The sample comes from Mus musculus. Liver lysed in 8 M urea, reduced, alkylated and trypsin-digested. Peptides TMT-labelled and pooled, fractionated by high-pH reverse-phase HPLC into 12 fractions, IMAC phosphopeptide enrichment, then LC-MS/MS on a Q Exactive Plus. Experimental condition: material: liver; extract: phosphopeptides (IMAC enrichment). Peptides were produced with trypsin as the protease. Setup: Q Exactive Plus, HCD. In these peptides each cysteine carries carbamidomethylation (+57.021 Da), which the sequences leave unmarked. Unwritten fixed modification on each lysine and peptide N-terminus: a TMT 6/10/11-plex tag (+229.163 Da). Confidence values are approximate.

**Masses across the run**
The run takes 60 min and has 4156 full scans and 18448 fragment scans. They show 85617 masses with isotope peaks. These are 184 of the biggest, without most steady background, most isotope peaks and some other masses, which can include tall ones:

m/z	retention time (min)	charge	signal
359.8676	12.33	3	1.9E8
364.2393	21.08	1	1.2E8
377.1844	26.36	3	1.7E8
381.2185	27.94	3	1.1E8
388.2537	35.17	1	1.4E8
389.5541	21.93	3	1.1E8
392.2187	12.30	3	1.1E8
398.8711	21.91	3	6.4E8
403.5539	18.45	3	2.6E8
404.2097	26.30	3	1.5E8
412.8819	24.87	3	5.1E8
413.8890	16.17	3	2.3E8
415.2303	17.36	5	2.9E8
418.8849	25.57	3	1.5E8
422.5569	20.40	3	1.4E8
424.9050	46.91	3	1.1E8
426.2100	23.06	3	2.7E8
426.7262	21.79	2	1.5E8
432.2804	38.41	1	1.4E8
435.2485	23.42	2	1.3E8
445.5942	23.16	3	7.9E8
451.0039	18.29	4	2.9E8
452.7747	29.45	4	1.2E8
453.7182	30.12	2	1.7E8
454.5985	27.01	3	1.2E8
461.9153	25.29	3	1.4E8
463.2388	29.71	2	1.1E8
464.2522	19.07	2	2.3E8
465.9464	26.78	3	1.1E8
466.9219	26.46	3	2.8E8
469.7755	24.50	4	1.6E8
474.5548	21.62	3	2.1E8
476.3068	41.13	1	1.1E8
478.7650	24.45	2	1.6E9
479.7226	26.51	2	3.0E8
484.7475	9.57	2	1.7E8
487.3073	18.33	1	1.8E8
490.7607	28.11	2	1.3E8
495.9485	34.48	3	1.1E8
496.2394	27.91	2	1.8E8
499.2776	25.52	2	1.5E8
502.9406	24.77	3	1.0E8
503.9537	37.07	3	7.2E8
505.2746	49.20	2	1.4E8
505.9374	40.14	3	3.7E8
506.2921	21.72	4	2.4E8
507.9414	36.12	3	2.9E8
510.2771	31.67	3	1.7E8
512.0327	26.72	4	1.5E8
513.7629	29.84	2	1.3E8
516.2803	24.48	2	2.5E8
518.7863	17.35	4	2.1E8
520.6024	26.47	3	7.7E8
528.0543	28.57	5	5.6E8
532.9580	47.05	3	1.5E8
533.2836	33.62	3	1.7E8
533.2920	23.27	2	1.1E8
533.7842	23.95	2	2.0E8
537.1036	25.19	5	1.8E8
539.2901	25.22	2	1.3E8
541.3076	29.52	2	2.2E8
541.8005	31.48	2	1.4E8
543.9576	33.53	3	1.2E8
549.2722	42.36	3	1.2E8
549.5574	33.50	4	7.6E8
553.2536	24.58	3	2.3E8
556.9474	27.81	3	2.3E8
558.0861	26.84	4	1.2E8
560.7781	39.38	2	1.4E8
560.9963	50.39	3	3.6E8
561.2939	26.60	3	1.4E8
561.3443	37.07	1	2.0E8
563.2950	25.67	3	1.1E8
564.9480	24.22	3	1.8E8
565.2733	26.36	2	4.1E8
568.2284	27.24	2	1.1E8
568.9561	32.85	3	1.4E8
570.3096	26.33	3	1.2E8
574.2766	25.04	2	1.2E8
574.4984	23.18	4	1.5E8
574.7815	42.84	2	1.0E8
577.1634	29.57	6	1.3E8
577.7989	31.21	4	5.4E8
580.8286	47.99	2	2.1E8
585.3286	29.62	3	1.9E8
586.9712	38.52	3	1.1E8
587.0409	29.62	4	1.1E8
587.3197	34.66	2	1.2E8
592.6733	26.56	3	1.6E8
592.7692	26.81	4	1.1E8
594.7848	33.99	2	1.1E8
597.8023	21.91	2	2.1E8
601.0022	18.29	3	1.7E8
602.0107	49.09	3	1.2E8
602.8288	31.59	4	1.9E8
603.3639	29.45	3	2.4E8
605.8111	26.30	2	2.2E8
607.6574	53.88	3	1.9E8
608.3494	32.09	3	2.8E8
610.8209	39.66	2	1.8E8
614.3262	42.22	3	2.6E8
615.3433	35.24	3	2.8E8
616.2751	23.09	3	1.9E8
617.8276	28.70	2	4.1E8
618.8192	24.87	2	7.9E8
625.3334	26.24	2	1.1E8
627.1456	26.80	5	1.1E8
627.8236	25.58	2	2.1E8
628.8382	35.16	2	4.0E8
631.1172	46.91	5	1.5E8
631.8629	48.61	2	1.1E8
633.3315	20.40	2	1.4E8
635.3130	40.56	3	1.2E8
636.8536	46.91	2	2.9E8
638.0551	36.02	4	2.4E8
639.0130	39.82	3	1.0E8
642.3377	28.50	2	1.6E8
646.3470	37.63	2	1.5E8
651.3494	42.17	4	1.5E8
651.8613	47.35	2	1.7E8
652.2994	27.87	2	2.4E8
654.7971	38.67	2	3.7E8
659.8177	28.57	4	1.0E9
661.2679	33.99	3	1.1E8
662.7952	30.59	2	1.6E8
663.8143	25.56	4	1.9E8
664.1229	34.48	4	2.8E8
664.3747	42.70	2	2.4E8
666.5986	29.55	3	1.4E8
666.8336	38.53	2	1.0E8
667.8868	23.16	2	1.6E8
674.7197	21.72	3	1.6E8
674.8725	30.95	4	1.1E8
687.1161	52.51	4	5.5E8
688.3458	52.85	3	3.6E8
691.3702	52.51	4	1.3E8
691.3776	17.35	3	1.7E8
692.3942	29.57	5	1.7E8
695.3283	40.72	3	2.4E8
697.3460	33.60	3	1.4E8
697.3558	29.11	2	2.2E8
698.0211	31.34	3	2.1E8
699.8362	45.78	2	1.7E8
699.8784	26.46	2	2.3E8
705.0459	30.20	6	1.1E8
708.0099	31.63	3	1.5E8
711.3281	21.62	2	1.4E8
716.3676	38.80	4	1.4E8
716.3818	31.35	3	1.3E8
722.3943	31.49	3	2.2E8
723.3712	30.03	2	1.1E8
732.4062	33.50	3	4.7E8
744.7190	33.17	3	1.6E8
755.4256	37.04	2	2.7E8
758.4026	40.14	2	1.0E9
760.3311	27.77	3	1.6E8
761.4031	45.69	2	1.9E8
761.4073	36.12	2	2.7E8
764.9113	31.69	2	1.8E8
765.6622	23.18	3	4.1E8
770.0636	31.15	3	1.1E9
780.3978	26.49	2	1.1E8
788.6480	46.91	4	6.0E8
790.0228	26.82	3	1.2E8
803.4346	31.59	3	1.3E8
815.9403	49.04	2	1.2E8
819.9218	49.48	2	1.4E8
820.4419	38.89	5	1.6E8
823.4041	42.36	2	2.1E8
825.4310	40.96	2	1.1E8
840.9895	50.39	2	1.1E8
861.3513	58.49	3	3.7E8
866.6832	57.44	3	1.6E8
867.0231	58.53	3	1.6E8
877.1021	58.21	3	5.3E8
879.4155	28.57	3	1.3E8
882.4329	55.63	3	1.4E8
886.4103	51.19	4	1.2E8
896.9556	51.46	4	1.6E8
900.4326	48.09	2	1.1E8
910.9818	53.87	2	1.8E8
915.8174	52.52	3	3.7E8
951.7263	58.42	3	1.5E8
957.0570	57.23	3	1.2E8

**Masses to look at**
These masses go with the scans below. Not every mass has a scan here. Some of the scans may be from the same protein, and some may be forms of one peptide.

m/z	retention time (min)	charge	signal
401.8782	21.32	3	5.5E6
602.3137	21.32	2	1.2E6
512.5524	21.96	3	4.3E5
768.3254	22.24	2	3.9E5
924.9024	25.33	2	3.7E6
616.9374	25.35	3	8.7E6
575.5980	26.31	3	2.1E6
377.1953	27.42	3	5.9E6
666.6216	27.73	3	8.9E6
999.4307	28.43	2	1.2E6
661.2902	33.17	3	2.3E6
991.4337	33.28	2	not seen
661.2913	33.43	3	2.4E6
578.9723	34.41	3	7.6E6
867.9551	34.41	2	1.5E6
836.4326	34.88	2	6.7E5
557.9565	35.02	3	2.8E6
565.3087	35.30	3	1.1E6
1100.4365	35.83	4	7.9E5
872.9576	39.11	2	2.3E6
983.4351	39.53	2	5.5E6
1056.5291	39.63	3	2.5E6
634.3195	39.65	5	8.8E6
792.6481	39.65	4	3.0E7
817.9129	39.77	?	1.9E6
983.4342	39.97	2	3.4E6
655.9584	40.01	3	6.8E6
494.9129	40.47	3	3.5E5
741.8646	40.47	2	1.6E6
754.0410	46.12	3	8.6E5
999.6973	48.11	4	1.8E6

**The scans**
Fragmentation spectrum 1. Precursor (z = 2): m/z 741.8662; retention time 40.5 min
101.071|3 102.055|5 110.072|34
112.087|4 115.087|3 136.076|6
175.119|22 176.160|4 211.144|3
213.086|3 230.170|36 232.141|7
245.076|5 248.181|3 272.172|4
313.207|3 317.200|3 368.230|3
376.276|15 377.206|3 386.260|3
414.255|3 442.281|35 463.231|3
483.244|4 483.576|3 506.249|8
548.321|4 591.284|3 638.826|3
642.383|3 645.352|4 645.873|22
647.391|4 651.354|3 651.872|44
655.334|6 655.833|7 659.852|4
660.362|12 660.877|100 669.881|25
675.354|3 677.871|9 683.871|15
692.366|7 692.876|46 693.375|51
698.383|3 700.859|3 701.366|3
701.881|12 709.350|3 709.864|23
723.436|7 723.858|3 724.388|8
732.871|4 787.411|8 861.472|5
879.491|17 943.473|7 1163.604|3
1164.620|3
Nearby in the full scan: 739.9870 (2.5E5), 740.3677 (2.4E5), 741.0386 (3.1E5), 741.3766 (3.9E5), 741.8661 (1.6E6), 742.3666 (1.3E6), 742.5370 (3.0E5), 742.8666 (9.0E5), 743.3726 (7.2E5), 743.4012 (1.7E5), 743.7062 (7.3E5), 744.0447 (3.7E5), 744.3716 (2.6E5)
Fragment ions:
ion	m/z
y_1	175.119
y_2	232.141
y_4	442.281
b_1	377.206
b_2	506.249
b_7-H3PO4	943.473
precursor-H3PO4++	692.876
precursor-CH4SO++	709.864
Imm-E	102.055
Imm-R-NH3	112.087
whole tag	230.170
precursor-H3PO4++ isotope	693.375
Proposed peptides:
1. M(+15.99)EPLASS(+79.97)PLGR [highly likely, 90%]
2. M(+15.99)EPLAS(+79.97)SPLGR [less likely, 10%]

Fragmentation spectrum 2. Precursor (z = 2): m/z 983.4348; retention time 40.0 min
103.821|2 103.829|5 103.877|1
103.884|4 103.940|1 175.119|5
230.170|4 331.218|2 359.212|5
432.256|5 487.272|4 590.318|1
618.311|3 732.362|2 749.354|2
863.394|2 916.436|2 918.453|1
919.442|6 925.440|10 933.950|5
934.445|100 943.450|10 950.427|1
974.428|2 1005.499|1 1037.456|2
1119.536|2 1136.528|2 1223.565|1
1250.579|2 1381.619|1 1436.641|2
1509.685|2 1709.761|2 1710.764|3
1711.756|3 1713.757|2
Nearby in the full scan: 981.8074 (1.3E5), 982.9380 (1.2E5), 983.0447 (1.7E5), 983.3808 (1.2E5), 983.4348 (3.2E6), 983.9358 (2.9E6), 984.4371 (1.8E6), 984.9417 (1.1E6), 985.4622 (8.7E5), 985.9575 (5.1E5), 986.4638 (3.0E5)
Fragment ions:
ion	m/z
y_1	175.119
y_4	432.256
b_1	359.212
b_2	487.272
b_3	618.311
b_4	749.354
b_5	863.394
b_6	950.427
b_7	1037.456
b_8	1136.528
b_9	1223.565
y_8-H3PO4	732.362
y_11-H3PO4	1005.499
y_12-H3PO4	1119.536
y_13-H3PO4	1250.579
y_14-H3PO4	1381.619
y_15-H3PO4	1509.685
b_12-H3PO4	1436.641
a_1	331.218
a_3	590.318
precursor-H3PO4++	934.445
precursor-H2O++	974.428
whole tag	230.170
Proposed peptides:
1. EQMMNSSVSSGS(+79.97)GSLR [about even, 50%]
2. EQMMNSSVSS(+79.97)GSGSLR [about even, 40%]
3. EQMMNSSVS(+79.97)SGSGSLR [less likely, 5%]

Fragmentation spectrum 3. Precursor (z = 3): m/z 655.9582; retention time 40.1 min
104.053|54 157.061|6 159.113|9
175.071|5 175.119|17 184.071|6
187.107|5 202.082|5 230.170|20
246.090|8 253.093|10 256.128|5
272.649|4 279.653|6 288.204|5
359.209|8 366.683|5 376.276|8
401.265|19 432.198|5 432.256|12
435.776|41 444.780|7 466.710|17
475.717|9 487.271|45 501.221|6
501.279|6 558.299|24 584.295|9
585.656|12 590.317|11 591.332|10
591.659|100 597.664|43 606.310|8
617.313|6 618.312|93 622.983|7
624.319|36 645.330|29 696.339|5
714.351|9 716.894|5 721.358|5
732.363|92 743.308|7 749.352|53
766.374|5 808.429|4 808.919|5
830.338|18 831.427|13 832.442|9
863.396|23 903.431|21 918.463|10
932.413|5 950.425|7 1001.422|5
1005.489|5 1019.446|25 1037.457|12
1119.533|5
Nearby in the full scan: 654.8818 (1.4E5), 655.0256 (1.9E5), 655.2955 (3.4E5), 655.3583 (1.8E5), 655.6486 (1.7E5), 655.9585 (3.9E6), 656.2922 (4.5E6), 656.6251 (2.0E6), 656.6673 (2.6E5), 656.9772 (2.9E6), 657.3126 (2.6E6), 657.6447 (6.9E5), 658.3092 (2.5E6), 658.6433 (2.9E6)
Fragment ions:
ion	m/z
y_1	175.119
y_2	288.204
y_4	432.256
y_7	743.308
y_8	830.338
b_1	359.209
b_2	487.271
b_3	618.312
b_4	749.352
b_5	863.396
b_6	950.425
b_7	1037.457
y_5-H3PO4	501.279
y_6-H3PO4	558.299
y_6-H3PO4++	279.653
y_7-H3PO4	645.330
y_8-H3PO4	732.363
y_8-H3PO4++	366.683
y_9-H3PO4	831.427
y_10-H3PO4	918.463
y_11-H3PO4	1005.489
y_12-H3PO4	1119.533
b_6-H2O	932.413
b_7-H2O	1019.446
a_3	590.317
a_4	721.358
internal-SS-H2O	157.061
internal-SV-CO	159.113
internal-SS	175.071
internal-NS-H2O	184.071
internal-SV	187.107
internal-NS	202.082
internal-MN	246.090
Imm-M	104.053
whole tag	230.170
Proposed peptides:
1. EQMMNSSVSSGS(+79.97)GSLR [highly likely, 90%]
2. EQMMNSSVSSGSGS(+79.97)LR [less likely, 5%]

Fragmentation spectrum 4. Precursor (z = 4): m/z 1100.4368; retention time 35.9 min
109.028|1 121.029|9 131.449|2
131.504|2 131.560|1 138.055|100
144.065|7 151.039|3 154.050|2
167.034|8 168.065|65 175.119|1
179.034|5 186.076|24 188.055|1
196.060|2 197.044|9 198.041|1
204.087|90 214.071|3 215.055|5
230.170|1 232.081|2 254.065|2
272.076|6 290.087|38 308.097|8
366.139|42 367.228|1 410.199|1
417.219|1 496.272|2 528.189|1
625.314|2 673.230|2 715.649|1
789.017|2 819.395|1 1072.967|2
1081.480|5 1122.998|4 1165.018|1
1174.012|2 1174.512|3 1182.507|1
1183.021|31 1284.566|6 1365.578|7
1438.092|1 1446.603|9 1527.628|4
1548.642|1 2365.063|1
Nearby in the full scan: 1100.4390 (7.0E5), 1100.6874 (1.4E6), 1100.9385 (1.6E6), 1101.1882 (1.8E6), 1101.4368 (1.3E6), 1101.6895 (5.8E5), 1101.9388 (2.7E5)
Fragment ions:
ion	m/z
y_1	175.119
y_4	417.219
b_1	367.228
b_2	496.272
b_3	625.314
b_5	819.395
b_5++	410.199
HexNAc fragment	138.055
HexNAc fragment	144.065
HexNAc-2H2O	168.065
HexNAc-H2O	186.076
HexNAc	204.087
NeuGc-H2O	290.087
NeuGc	308.097
HexHexNAc	366.139
Hex2HexNAc	528.189
Y1+++	789.017
Y0++	1081.480
Y1++	1183.021
Y2++	1284.566
Y3++	1365.578
Y4++	1446.603
Y5++	1527.628
whole tag	230.170
Proposed peptides:
1. HEEGHMLN(+2236.76)CTCFGQGR [highly likely, 90%]

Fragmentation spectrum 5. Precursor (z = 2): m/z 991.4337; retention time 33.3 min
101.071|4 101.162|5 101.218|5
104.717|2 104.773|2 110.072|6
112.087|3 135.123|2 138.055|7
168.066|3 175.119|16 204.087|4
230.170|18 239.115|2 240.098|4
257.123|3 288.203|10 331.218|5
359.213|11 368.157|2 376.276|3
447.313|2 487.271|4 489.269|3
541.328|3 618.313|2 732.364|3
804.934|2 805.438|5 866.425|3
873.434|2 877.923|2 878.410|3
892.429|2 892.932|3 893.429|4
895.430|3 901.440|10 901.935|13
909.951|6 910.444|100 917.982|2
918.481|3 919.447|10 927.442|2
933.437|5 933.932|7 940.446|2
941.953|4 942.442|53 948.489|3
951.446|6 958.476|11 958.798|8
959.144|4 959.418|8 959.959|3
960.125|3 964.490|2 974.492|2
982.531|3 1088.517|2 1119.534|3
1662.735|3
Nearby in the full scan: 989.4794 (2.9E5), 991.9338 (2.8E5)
Fragment ions:
ion	m/z
y_1	175.119
y_2	288.203
b_1	359.213
b_2	487.271
b_3	618.313
y_8-H3PO4	732.364
y_12-H3PO4	1119.534
a_1	331.218
precursor-H3PO4++	942.442
Imm-Q	101.071
Imm-R-NH3	112.087
whole tag	230.170
Proposed peptides:
1. EQMM(+15.99)NSSVS(+79.97)SGSGSLR [less likely, 25%]
2. EQMM(+15.99)NSSVSSGSGS(+79.97)LR [less likely, 20%]
3. EQMM(+15.99)NSSVSS(+79.97)GSGSLR [less likely, 20%]
4. EQMM(+15.99)NSSVSSGS(+79.97)GSLR [less likely, 15%]

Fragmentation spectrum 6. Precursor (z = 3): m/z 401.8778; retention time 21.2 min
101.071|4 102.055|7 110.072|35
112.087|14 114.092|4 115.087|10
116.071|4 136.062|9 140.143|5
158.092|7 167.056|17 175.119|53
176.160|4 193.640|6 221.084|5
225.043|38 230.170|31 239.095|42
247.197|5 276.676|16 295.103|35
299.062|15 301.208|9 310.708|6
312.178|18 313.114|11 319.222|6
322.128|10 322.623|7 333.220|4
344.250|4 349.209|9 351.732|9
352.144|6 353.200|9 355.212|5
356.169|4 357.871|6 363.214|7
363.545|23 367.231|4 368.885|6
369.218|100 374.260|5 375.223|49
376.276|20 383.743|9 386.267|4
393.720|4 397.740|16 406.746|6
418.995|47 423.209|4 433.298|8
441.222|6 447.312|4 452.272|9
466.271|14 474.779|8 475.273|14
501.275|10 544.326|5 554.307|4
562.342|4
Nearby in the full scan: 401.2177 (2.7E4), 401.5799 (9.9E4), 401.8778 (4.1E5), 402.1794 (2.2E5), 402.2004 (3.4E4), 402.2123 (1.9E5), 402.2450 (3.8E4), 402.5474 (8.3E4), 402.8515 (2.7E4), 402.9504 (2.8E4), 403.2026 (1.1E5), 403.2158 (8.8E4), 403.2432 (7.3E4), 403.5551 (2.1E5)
Fragment ions:
ion	m/z
y_1	175.119
y_2	312.178
y_3	441.222
y_4	554.307
b_1++	193.640
y_1-NH3	158.092
y_3-H2O	423.209
b_3-H3PO4++	276.676
b_4-H3PO4++	333.220
b_5-H3PO4++	397.740
b_6-H3PO4++	466.271
precursor-H3PO4+++	369.218
Imm-E	102.055
Imm-H	110.072
Imm-R-NH3	112.087
whole tag	230.170
Proposed peptides:
1. RPS(+79.97)LEHR [almost certain, 99%]

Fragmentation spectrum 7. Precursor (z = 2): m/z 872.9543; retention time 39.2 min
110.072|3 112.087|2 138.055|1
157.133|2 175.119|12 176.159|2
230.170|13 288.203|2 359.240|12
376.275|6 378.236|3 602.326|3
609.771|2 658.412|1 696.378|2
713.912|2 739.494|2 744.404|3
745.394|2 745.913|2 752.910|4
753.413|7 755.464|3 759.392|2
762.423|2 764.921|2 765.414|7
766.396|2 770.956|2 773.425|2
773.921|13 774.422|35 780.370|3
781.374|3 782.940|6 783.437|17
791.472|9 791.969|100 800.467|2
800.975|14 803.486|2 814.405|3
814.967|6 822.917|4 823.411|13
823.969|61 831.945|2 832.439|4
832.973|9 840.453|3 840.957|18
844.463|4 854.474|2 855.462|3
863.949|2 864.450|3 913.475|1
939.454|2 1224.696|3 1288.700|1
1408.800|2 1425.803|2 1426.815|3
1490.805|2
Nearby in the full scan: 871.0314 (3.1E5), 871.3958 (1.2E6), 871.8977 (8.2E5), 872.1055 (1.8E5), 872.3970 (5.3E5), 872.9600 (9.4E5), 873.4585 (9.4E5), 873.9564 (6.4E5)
Fragment ions:
ion	m/z
y_1	175.119
y_2	288.203
y_3	359.240
y_5	602.326
y_8-H3PO4	913.475
b_3-H3PO4	803.486
b_7-H3PO4	1288.700
precursor-H3PO4++	823.969
precursor-CH4SO++	840.957
precursor-H2O++	863.949
precursor-NH3++	864.450
Imm-R-NH3	112.087
whole tag	230.170
Proposed peptides:
1. M(+15.99)KS(+79.97)LEQDALR [almost certain, 99%]

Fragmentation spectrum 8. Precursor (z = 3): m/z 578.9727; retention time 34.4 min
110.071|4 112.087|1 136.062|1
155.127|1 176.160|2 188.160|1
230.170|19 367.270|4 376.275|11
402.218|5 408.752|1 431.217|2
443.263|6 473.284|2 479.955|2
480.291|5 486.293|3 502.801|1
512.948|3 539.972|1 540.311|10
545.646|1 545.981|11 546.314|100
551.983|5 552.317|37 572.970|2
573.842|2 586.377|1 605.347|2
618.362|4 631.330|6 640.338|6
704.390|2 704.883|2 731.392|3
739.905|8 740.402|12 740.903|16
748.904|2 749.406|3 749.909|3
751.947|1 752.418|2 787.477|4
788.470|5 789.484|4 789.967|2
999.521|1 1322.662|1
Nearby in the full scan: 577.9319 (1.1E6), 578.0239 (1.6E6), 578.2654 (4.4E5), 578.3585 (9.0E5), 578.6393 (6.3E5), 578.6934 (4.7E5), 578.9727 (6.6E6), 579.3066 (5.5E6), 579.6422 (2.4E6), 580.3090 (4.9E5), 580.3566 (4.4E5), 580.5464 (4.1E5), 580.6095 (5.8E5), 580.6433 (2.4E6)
Fragment ions:
ion	m/z
y_1	376.275
y_3	605.347
y_4	752.418
b_2	402.218
b_4++	408.752
y_7-H3PO4++	618.362
b_5-H3PO4++	443.263
b_8-H3PO4++	631.330
precursor-H3PO4+++	546.314
precursor-H2O+++	572.970
whole tag	230.170
Proposed peptides:
1. GDKGS(+79.97)FNDK [almost certain, 99%]

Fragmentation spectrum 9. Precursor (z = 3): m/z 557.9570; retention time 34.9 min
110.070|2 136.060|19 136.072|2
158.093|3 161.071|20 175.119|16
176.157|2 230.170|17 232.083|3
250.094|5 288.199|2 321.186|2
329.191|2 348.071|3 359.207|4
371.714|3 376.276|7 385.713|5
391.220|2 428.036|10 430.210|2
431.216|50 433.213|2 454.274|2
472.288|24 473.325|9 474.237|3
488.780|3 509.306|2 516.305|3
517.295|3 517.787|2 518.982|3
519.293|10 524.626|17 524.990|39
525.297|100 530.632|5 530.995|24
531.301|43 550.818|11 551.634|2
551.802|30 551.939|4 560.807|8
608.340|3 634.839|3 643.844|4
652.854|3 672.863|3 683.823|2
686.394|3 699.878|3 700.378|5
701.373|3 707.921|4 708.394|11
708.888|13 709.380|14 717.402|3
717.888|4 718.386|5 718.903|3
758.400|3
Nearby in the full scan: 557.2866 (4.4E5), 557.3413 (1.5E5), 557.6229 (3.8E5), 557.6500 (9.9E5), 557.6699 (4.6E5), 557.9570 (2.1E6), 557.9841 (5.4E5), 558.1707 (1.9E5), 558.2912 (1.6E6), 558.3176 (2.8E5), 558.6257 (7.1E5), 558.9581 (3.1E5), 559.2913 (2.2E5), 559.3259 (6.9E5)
Fragment ions:
ion	m/z
y_1	175.119
y_2	288.199
y_4	472.288
b_1	359.207
b_4++	488.780
b_5++	517.295
y_1-NH3	158.093
y_4-H2O	454.274
y_9-H3PO4++	608.340
b_6-H3PO4++	551.802
b_8-H3PO4++	643.844
b_8-H2O++	683.823
b_9-H3PO4++	700.378
precursor-H3PO4+++	525.297
whole tag	230.170
Proposed peptides:
1. EMEKGS(+79.97)PSLR [almost certain, 98%]

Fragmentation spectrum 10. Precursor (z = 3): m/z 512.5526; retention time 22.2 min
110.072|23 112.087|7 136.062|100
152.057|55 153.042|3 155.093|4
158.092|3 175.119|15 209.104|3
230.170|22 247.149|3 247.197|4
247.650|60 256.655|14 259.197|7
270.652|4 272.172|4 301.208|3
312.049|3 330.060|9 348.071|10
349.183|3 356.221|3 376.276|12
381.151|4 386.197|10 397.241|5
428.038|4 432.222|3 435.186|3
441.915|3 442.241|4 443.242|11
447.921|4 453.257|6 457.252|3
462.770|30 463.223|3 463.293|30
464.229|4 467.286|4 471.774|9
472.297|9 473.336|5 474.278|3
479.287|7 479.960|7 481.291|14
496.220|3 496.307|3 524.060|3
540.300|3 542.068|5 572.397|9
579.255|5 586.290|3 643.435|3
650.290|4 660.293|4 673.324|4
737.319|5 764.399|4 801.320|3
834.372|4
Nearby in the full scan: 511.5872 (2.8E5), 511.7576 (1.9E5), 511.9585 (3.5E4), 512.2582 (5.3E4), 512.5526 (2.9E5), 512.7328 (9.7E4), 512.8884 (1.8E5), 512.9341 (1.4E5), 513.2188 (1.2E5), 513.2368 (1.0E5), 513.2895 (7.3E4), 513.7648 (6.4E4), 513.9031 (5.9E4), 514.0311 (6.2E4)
Fragment ions:
ion	m/z
y_1	175.119
y_3	349.183
y_4	496.220
y_7	801.320
y_1-NH3	158.092
y_4-CH4SO	432.222
y_5-CH4SO	579.255
y_6-CH4SO	650.290
y_8-CH4SO	834.372
b_3-H3PO4	443.242
b_4-H3PO4	540.300
a_1	259.197
Imm-R-NH3	112.087
whole tag	230.170
Proposed peptides:
1. GSS(+79.97)PPSAM(+15.99)M(+15.99)SSR [more likely than not, 65%]
2. GS(+79.97)SPPSAM(+15.99)M(+15.99)SSR [less likely, 20%]

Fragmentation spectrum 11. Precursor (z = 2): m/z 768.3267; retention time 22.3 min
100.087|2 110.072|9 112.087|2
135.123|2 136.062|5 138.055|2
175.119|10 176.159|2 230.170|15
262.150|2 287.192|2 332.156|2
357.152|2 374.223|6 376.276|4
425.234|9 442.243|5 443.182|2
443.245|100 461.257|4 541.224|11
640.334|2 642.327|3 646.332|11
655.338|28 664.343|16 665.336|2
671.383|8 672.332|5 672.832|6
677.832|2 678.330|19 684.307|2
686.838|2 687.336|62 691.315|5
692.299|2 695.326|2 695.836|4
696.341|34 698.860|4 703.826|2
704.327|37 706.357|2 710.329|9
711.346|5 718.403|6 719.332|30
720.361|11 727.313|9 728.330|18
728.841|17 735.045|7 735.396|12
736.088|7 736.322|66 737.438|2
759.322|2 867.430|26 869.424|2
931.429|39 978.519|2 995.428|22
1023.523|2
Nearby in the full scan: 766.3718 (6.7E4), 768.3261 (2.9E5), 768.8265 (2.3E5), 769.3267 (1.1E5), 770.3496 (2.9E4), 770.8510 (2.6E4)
Fragment ions:
ion	m/z
y_1	175.119
y_2	262.150
y_9	995.428
b_1	287.192
b_2	374.223
b_3	541.224
y_3-NH3	332.156
y_9-CH4SO	931.429
b_3-H3PO4	443.245
precursor-H3PO4++	719.332
precursor-CH4SO++	736.322
precursor-H2O++	759.322
Imm-R-NH3	112.087
whole tag	230.170
Proposed peptides:
1. GSS(+79.97)PPSAM(+15.99)M(+15.99)SSR [highly likely, 90%]

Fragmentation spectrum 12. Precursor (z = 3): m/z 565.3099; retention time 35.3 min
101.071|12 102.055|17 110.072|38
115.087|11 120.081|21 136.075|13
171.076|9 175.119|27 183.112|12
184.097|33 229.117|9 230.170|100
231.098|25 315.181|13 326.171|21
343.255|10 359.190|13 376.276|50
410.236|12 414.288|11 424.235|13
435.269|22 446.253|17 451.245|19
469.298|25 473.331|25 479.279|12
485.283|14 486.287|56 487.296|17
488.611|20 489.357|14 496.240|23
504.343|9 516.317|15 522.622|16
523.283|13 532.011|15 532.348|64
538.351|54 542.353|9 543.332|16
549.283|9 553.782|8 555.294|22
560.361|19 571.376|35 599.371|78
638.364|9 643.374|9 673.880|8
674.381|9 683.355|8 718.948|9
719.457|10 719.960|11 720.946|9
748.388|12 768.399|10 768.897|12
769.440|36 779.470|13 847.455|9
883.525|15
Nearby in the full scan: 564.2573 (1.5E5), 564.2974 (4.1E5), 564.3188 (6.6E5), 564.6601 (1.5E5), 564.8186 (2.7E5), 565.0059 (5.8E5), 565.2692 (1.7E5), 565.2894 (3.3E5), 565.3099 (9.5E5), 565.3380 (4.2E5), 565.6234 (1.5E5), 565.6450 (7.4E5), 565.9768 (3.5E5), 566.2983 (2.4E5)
Fragment ions:
ion	m/z
y_2	231.098
y_4	748.388
b_3++	315.181
b_5	847.455
b_5++	424.235
b_7++	553.782
b_4-NH3	683.355
Imm-E	102.055
Imm-F	120.081
whole tag	230.170
Proposed peptides:
1. RNEAFVCKPD [about even, 45%]

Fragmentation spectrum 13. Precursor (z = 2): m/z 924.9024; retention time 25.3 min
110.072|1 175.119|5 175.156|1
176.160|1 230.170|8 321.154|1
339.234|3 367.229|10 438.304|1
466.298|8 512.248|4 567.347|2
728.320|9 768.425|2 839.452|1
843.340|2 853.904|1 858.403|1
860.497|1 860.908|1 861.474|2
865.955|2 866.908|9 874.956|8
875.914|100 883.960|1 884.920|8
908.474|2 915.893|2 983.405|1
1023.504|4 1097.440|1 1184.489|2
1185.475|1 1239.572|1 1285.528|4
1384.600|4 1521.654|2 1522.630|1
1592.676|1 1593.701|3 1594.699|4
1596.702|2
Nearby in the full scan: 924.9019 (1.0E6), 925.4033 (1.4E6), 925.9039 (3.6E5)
Fragment ions:
ion	m/z
y_1	175.119
y_4	512.248
y_6	728.320
y_7	843.340
b_1	367.229
b_2	466.298
b_3	567.347
b_5	768.425
b_6	839.452
y_2-NH3	321.154
y_9-H3PO4	983.405
y_10-H3PO4	1097.440
y_11-H3PO4	1184.489
y_12-H3PO4	1285.528
y_13-H3PO4	1384.600
b_7-H3PO4	908.474
b_8-H3PO4	1023.504
b_10-H3PO4	1239.572
a_1	339.234
a_2	438.304
precursor-H3PO4++	875.914
precursor-H2O++	915.893
Imm-H	110.072
whole tag	230.170
Proposed peptides:
1. HVTSNAS(+79.97)DSESSYR [almost certain, 99%]

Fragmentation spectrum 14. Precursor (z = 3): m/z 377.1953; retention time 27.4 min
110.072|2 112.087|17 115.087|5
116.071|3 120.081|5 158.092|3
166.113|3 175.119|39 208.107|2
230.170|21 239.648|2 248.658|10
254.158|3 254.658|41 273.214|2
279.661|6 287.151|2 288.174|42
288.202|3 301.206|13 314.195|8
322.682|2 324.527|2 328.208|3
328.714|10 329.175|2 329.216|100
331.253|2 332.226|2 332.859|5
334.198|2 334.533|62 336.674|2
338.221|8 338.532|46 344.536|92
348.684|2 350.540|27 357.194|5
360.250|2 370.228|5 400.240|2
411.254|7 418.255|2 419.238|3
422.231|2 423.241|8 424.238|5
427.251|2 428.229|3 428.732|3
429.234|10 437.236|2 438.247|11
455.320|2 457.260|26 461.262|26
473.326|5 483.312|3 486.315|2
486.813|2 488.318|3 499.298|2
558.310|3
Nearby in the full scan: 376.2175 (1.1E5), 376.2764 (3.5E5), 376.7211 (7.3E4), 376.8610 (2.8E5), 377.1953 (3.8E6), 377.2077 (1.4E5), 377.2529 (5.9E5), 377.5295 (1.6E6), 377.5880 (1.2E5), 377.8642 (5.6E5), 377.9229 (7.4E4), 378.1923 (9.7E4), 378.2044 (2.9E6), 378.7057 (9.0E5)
Fragment ions:
ion	m/z
y_1	175.119
y_2++	166.113
y_3++	239.648
y_4++	288.174
b_1	301.206
y_1-NH3	158.092
y_2-NH3	314.195
y_3-NH3	461.262
y_4-NH3	558.310
y_4-NH3++	279.661
y_5-H3PO4++	322.682
b_2-H2O	370.228
b_3-H3PO4	457.260
a_1	273.214
precursor-H3PO4+++	344.536
Imm-R-NH3	112.087
Imm-F	120.081
whole tag	230.170
Proposed peptides:
1. ASS(+79.97)PFRR [more likely than not, 70%]
2. AS(+79.97)SPFRR [less likely, 30%]

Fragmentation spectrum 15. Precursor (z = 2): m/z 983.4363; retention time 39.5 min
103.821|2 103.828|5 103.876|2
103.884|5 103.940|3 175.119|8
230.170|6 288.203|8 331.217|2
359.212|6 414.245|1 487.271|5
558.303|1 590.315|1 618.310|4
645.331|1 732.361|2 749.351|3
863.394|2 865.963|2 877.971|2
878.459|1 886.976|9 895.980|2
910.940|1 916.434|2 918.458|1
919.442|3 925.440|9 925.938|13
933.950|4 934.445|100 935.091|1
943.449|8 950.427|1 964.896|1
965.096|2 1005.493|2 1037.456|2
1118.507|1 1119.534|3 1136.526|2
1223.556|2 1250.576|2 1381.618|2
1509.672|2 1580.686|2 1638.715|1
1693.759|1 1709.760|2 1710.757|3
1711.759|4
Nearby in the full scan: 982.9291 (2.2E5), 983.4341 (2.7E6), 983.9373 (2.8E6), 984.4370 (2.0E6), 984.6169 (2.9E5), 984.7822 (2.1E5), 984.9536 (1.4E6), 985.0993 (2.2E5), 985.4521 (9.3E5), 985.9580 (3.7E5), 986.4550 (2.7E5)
Same neutral mass as scan 3, in a different charge state. A modification may sit on another residue here, which would move the fragments between the two sites. Recurring here: scan 3's b_2, b_3, b_4, b_5, b_6, b_7, y_1 and y_2.
Fragment ions:
ion	m/z
y_1	175.119
y_2	288.203
b_1	359.212
b_2	487.271
b_3	618.310
b_4	749.351
b_5	863.394
b_6	950.427
b_7	1037.456
b_8	1136.526
b_9	1223.556
y_4-H3PO4	414.245
y_6-H3PO4	558.303
y_7-H3PO4	645.331
y_8-H3PO4	732.361
y_10-H3PO4	918.458
y_11-H3PO4	1005.493
y_12-H3PO4	1119.534
y_13-H3PO4	1250.576
y_14-H3PO4	1381.618
y_15-H3PO4	1509.672
b_8-H2O	1118.507
b_14-H3PO4	1580.686
b_15-H3PO4	1693.759
a_1	331.217
a_3	590.315
precursor-H3PO4++	934.445
whole tag	230.170
Proposed peptides:
1. EQMMNSSVSSGSGS(+79.97)LR [more likely than not, 80%]
2. EQMMNSSVSSGS(+79.97)GSLR [less likely, 15%]

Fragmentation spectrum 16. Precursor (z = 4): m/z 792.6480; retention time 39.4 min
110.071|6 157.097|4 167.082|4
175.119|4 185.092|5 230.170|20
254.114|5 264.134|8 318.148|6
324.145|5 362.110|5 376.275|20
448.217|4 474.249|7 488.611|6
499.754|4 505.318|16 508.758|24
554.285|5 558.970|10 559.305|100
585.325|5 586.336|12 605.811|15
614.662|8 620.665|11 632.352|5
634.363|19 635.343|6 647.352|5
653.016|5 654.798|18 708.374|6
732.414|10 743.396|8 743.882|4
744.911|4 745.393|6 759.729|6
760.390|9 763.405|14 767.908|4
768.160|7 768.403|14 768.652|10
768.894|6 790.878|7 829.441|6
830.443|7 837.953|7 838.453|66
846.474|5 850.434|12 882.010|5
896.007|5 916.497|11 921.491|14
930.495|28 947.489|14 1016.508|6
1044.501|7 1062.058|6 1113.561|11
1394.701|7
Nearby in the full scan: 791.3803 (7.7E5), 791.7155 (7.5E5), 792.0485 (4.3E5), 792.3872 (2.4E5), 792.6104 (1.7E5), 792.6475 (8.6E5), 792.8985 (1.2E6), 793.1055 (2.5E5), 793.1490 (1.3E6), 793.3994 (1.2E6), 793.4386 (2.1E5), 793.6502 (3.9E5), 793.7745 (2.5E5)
Fragment ions:
ion	m/z
y_1	376.275
y_2	505.318
y_3	634.363
y_4	763.405
y_5	850.434
y_6	947.489
y_6++	474.249
y_9++	654.798
b_8++	732.414
b_8+++	488.611
b_10++	838.453
b_10+++	559.305
b_12++	930.495
b_12+++	620.665
b_13+++	653.016
y_4-H2O	745.393
y_7-H3PO4	1016.508
y_7-H3PO4++	508.758
y_8-H3PO4	1113.561
y_9-H3PO4++	605.811
y_11-H3PO4	1394.701
b_5-NH3	830.443
b_12-H2O++	921.491
b_15-H3PO4++	1062.058
precursor-H3PO4++++	768.160
internal-PS-CO	157.097
internal-PS-H2O	167.082
internal-PS	185.092
internal-PPS(+79.97)	362.110
whole tag	230.170
Proposed peptides:
1. RNEAFVCKPDPSPPS(+79.97)PSEEEK [almost certain, 98%]

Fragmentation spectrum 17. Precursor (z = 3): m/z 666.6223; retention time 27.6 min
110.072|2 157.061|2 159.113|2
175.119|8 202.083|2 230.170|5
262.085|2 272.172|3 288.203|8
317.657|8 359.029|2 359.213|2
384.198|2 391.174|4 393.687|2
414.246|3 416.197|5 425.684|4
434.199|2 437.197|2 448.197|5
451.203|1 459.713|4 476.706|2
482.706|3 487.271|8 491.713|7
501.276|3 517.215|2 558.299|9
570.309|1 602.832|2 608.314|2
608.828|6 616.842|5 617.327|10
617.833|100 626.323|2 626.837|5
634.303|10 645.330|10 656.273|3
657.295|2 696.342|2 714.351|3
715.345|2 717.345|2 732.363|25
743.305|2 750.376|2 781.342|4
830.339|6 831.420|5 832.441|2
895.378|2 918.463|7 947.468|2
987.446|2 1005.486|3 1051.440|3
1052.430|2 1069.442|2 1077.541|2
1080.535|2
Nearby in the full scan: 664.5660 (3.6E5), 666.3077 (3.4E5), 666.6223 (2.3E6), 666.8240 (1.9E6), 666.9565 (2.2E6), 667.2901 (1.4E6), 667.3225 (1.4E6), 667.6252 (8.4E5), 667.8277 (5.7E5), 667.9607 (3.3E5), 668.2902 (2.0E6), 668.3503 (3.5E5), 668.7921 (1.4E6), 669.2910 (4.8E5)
Relative to scan 3, the neutral mass is about 31.99 Da heavier. Recurring here: that scan's b_1, b_2, y_1, y_2, y_7 and y_8. Shifted by that mass: scan 3's b_4 to 781.342, b_5 to 895.378, b_7 to 1069.442.
Fragment ions:
ion	m/z
y_1	175.119
y_2	288.203
y_6	656.273
y_7	743.305
y_8	830.339
b_1	359.213
b_2	487.271
b_3	634.303
b_4	781.342
b_5	895.378
b_7	1069.442
y_4-H3PO4	414.246
y_5-H3PO4	501.276
y_6-H3PO4	558.299
y_7-H3PO4	645.330
y_8-H3PO4	732.363
y_9-H3PO4	831.420
y_10-H3PO4	918.463
y_11-H3PO4	1005.486
b_3-CH4SO	570.309
b_4-CH4SO	717.345
b_7-H2O	1051.440
b_7-NH3	1052.430
internal-GSG	202.083
whole tag	230.170
Proposed peptides:
1. EQM(+15.99)M(+15.99)NSSVSSGSGS(+79.97)LR [more likely than not, 80%]
2. EQM(+15.99)M(+15.99)NSSVSSGS(+79.97)GSLR [less likely, 15%]

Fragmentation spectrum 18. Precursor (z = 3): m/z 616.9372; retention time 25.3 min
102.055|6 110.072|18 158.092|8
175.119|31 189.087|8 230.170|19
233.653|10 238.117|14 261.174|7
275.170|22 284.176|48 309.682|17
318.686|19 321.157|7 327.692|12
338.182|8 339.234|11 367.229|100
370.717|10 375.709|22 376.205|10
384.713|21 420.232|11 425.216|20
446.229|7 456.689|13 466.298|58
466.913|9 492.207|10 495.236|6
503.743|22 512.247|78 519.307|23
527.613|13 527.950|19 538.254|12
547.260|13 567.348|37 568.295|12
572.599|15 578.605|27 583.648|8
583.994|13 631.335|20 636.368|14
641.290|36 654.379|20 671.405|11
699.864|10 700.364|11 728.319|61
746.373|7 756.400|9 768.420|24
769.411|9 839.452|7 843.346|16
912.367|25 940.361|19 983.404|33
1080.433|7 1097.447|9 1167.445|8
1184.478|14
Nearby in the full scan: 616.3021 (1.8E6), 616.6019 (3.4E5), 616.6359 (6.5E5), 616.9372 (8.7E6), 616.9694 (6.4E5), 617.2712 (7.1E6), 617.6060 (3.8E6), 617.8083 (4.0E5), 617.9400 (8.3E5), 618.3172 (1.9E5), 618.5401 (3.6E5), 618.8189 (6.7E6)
The same neutral mass as scan 13, in a different charge state and at about the same time. The peaks in common include that scan's b_2, b_3, b_5, b_6, y_1, y_4, y_6 and y_7.
Fragment ions:
ion	m/z
y_1	175.119
y_2	338.182
y_3	425.216
y_4	512.247
y_5	641.290
y_6	728.319
y_7	843.346
b_1	367.229
b_2	466.298
b_2++	233.653
b_3	567.348
b_3++	284.176
b_4	654.379
b_4++	327.692
b_5	768.420
b_5++	384.713
b_6	839.452
b_6++	420.232
y_1-NH3	158.092
y_2-NH3	321.157
y_8-H3PO4	912.367
y_8-H3PO4++	456.689
y_9-H3PO4	983.404
y_9-H3PO4++	492.207
y_10-H3PO4	1097.447
y_11-H3PO4	1184.478
b_3-H2O++	275.170
b_4-H2O	636.368
b_4-H2O++	318.686
b_5-H2O++	375.709
b_5-NH3++	376.205
a_1	339.234
internal-TS	189.087
Imm-E	102.055
Imm-H	110.072
whole tag	230.170
Proposed peptides:
1. HVTSNAS(+79.97)DSESSYR [almost certain, 99%]

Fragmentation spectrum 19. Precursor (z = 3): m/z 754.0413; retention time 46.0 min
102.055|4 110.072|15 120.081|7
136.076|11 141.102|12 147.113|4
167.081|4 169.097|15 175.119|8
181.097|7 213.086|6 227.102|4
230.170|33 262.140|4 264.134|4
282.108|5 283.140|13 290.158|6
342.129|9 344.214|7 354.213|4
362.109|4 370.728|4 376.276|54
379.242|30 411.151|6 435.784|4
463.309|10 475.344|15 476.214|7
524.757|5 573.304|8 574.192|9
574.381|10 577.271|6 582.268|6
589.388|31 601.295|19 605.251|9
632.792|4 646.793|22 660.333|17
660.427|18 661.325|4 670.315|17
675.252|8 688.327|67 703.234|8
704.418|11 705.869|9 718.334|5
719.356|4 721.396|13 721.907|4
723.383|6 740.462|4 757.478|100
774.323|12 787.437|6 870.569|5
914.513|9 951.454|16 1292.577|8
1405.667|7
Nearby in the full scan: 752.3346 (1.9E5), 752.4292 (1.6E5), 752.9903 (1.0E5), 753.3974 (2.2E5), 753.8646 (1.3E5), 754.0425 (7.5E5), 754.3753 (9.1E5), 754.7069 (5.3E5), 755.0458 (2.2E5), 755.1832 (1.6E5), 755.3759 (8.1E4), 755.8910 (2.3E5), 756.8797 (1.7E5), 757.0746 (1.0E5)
Fragment ions:
ion	m/z
y_1	376.276
y_2	475.344
y_3	589.388
y_4	660.427
y_5	757.478
y_5++	379.242
y_6	870.569
y_6++	435.784
b_2	344.214
b_4	601.295
b_5	688.327
y_5-NH3++	370.728
b_5-H2O	670.315
b_8-H3PO4	951.454
b_11-H3PO4	1292.577
b_12-H3PO4	1405.667
a_4	573.304
a_5	660.333
internal-PA-CO	141.102
internal-PA	169.097
internal-PD	213.086
internal-PAN	283.140
internal-PDE	342.129
internal-PPS(+79.97)	362.109
internal-PPS(+79.97)PD	574.192
internal-PPS(+79.97)PDE	703.234
Imm-E	102.055
whole tag	230.170
Proposed peptides:
1. GGPCSPPS(+79.97)PDELPANVK [almost certain, 98%]

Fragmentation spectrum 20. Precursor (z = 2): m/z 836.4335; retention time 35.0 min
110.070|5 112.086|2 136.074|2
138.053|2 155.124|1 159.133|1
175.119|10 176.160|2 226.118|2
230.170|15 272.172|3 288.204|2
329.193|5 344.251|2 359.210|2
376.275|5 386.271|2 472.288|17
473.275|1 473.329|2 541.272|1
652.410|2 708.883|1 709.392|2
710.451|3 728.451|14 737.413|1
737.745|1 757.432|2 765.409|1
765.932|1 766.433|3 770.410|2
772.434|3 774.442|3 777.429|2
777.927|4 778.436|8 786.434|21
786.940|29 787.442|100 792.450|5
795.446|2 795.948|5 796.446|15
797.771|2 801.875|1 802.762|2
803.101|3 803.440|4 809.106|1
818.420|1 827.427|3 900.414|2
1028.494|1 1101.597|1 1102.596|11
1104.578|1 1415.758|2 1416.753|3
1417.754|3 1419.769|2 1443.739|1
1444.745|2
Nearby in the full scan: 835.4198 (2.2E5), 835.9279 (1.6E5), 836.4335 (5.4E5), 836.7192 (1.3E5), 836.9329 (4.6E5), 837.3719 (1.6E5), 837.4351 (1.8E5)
Same neutral mass as scan 9, in a different charge state and at about the same time. Recurring here: scan 9's b_1, y_1, y_2 and y_4.
Fragment ions:
ion	m/z
y_1	175.119
y_2	288.204
y_4	472.288
b_1	359.210
b_6-H3PO4	1102.596
precursor-H3PO4++	787.442
precursor-H2O++	827.427
Imm-R-NH3	112.086
whole tag	230.170
Proposed peptides:
1. EMEKGS(+79.97)PSLR [highly likely, 90%]

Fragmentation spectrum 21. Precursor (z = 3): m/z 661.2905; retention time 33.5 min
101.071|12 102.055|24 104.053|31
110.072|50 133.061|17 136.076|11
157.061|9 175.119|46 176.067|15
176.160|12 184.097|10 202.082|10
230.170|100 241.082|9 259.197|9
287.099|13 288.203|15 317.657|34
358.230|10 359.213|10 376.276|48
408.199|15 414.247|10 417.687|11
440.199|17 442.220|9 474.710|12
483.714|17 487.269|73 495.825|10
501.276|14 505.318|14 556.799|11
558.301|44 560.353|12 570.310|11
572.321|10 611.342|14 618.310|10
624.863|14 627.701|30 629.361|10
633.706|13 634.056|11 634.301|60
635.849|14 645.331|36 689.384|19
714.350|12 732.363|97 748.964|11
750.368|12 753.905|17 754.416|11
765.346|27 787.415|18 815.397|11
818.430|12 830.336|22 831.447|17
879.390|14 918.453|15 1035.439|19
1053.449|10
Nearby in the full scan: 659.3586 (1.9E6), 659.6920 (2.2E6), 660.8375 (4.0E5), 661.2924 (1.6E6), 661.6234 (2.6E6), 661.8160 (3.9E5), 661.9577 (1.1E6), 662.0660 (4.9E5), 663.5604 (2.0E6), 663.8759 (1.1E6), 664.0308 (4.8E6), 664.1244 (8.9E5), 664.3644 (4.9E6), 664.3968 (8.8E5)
Against scan 3, the neutral mass is about 16.00 Da heavier. Recurring here: that scan's b_1, b_2, y_1, y_2 and y_8. Shifted by that mass: that scan's b_3 to 634.301, b_4 to 765.346, b_5 to 879.390, b_7 to 1053.449.
Fragment ions:
ion	m/z
y_1	175.119
y_2	288.203
y_8	830.336
b_1	359.213
b_2	487.269
b_3	634.301
b_4	765.346
b_5	879.390
b_7	1053.449
y_4-H3PO4	414.247
y_5-H3PO4	501.276
y_6-H3PO4	558.301
y_7-H3PO4	645.331
y_8-H3PO4	732.363
y_10-H3PO4	918.453
b_3-CH4SO	570.310
b_7-H2O	1035.439
internal-NS	202.082
Imm-Q	101.071
Imm-E	102.055
Imm-M	104.053
whole tag	230.170
Proposed peptides:
1. EQM(+15.99)MNSSVSSGSGS(+79.97)LR [highly likely, 85%]
2. EQM(+15.99)MNSSVSSGS(+79.97)GSLR [less likely, 10%]

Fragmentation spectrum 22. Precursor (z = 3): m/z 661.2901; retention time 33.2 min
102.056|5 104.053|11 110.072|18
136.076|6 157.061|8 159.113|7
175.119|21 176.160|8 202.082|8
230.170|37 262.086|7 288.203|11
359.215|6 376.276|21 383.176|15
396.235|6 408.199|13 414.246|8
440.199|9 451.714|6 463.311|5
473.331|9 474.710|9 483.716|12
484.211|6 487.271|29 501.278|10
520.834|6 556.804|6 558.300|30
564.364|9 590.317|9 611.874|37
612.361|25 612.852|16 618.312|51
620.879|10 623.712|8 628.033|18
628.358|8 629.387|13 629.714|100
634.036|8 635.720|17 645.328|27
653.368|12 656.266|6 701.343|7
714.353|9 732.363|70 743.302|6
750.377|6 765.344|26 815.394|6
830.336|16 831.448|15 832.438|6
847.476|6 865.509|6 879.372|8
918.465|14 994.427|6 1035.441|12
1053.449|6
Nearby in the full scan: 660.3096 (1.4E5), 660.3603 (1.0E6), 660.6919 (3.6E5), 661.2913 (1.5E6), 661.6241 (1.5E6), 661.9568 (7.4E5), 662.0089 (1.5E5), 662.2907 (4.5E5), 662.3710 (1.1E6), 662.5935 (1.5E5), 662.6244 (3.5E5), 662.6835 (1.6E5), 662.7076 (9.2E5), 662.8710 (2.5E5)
The same precursor as scan 21 and at about the same time. A modification may sit on another residue here, which would move the fragments between the two sites. Recurring here: that scan's b_1, b_2, b_4, b_7, y_1, y_2 and y_8.
Fragment ions:
ion	m/z
y_1	175.119
y_2	288.203
y_6	656.266
y_7	743.302
y_8	830.336
b_1	359.215
b_2	487.271
b_3	618.312
b_4	765.344
b_7	1053.449
y_4-H3PO4	414.246
y_5-H3PO4	501.278
y_6-H3PO4	558.300
y_7-H3PO4	645.328
y_8-H3PO4	732.363
y_10-H3PO4	918.465
b_4-CH4SO	701.343
b_5-CH4SO	815.394
b_7-H2O	1035.441
a_3	590.317
internal-NS	202.082
internal-M(+15.99)N	262.086
Imm-E	102.056
Imm-M	104.053
whole tag	230.170
Proposed peptides:
1. EQMM(+15.99)NSSVSSGSGS(+79.97)LR [highly likely, 90%]
2. EQMM(+15.99)NSSVSSGS(+79.97)GSLR [less likely, 10%]

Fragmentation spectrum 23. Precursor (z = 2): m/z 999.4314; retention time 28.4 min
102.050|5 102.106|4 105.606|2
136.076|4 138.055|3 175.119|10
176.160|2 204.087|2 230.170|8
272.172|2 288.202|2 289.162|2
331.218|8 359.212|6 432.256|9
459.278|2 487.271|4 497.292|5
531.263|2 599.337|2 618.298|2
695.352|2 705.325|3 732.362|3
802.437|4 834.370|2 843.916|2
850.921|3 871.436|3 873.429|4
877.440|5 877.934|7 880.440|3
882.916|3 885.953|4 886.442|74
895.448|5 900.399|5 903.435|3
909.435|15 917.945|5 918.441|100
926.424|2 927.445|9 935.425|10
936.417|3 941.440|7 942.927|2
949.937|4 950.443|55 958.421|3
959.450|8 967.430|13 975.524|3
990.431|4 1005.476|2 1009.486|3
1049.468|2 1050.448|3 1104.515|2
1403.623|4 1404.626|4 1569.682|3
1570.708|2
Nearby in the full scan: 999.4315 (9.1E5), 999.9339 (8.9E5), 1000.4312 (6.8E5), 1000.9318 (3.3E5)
Fragment ions:
ion	m/z
y_1	175.119
y_2	288.202
y_4	432.256
b_1	359.212
b_2	487.271
y_8-H3PO4	732.362
b_8-CH4SO	1104.515
a_1	331.218
a_2	459.278
precursor-H3PO4++	950.443
precursor-CH4SO++	967.430
precursor-H2O++	990.431
whole tag	230.170
Proposed peptides:
1. EQM(+15.99)M(+15.99)NSSVS(+79.97)SGSGSLR [less likely, 25%]
2. EQM(+15.99)M(+15.99)NSSVSSGS(+79.97)GSLR [less likely, 20%]
3. EQM(+15.99)M(+15.99)NSSVSS(+79.97)GSGSLR [less likely, 15%]
4. EQM(+15.99)M(+15.99)NS(+79.97)SVSSGSGSLR [less likely, 15%]

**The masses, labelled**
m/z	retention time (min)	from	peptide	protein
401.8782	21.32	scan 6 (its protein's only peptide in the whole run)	RPS(+79.97)LEHR	Frs2 (rests on one peptide)
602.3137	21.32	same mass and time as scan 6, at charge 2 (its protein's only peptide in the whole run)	RPS(+79.97)LEHR	Frs2 (rests on one peptide)
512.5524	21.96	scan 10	GSS(+79.97)PPSAM(+15.99)M(+15.99)SSR (site uncertain)	Ncoa3
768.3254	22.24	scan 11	GSS(+79.97)PPSAM(+15.99)M(+15.99)SSR	Ncoa3
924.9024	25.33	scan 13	HVTSNAS(+79.97)DSESSYR	Dlg1 (or a close relative)
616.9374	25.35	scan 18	HVTSNAS(+79.97)DSESSYR	Dlg1 (or a close relative)
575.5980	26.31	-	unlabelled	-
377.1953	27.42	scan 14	ASS(+79.97)PFRR (site uncertain)	Nolc1
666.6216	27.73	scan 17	EQM(+15.99)M(+15.99)NSSVSSGSGS(+79.97)LR (site uncertain)	Dlg1 (or a close relative)
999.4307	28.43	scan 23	EQM(+15.99)M(+15.99)NSSVS(+79.97)SGSGSLR (only a guess)	Dlg1 (or a close relative), if the peptide is right
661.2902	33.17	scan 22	EQMM(+15.99)NSSVSSGSGS(+79.97)LR (site uncertain)	Dlg1 (or a close relative)
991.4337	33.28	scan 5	EQMM(+15.99)NSSVS(+79.97)SGSGSLR (only a guess)	Dlg1 (or a close relative), if the peptide is right
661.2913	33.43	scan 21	EQM(+15.99)MNSSVSSGSGS(+79.97)LR (site uncertain)	Dlg1 (or a close relative)
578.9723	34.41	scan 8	GDKGS(+79.97)FNDK	Dlg1
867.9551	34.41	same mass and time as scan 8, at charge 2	GDKGS(+79.97)FNDK	Dlg1
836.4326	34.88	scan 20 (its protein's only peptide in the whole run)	EMEKGS(+79.97)PSLR	Tbc1d14 (rests on one peptide)
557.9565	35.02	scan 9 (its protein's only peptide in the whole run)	EMEKGS(+79.97)PSLR	Tbc1d14 (rests on one peptide)
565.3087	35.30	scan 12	RNEAFVCKPD (only a guess)	Scrib, if the peptide is right
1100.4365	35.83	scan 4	HEEGHMLN(+2236.76)CTCFGQGR	Fn1
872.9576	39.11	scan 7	M(+15.99)KS(+79.97)LEQDALR	Scrib
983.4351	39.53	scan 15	EQMMNSSVSSGSGS(+79.97)LR (site uncertain)	Dlg1 (or a close relative)
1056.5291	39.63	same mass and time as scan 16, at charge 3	RNEAFVCKPDPSPPS(+79.97)PSEEEK	Scrib
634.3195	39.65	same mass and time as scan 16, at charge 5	RNEAFVCKPDPSPPS(+79.97)PSEEEK	Scrib
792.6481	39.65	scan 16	RNEAFVCKPDPSPPS(+79.97)PSEEEK	Scrib
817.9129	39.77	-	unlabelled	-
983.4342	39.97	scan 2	EQMMNSSVSSGS(+79.97)GSLR (site uncertain)	Dlg1 (or a close relative)
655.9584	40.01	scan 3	EQMMNSSVSSGS(+79.97)GSLR (site uncertain)	Dlg1 (or a close relative)
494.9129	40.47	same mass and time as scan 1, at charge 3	M(+15.99)EPLASS(+79.97)PLGR (site uncertain)	Ncoa3
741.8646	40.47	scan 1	M(+15.99)EPLASS(+79.97)PLGR (site uncertain)	Ncoa3
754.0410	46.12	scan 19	GGPCSPPS(+79.97)PDELPANVK	Scrib
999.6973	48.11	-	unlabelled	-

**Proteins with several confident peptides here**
- Scans 1, 10 and 11: 2 peptides of Nuclear receptor coactivator 3 (Ncoa3, O09000). These scans cover residues 919-929 and 1302-1313 of its 1398 residues.
- Scans 2, 3, 8, 13, 15, 17, 18, 21 and 22: 3 peptides of Isoform 2 of Disks large homolog 1 (Dlg1, Q811D0-2). These scans cover residues 529-544, 633-641 and 670-683 of its 893 residues. 2 of the peptides could also come from a close relative. Scans 5 and 23 may belong here too.
- Scans 7, 16 and 19: 3 peptides of Protein scribble homolog (Scrib, Q80U72). These scans cover residues 492-512, 1313-1329 and 1516-1525 of its 1665 residues. Scan 12 may belong here too.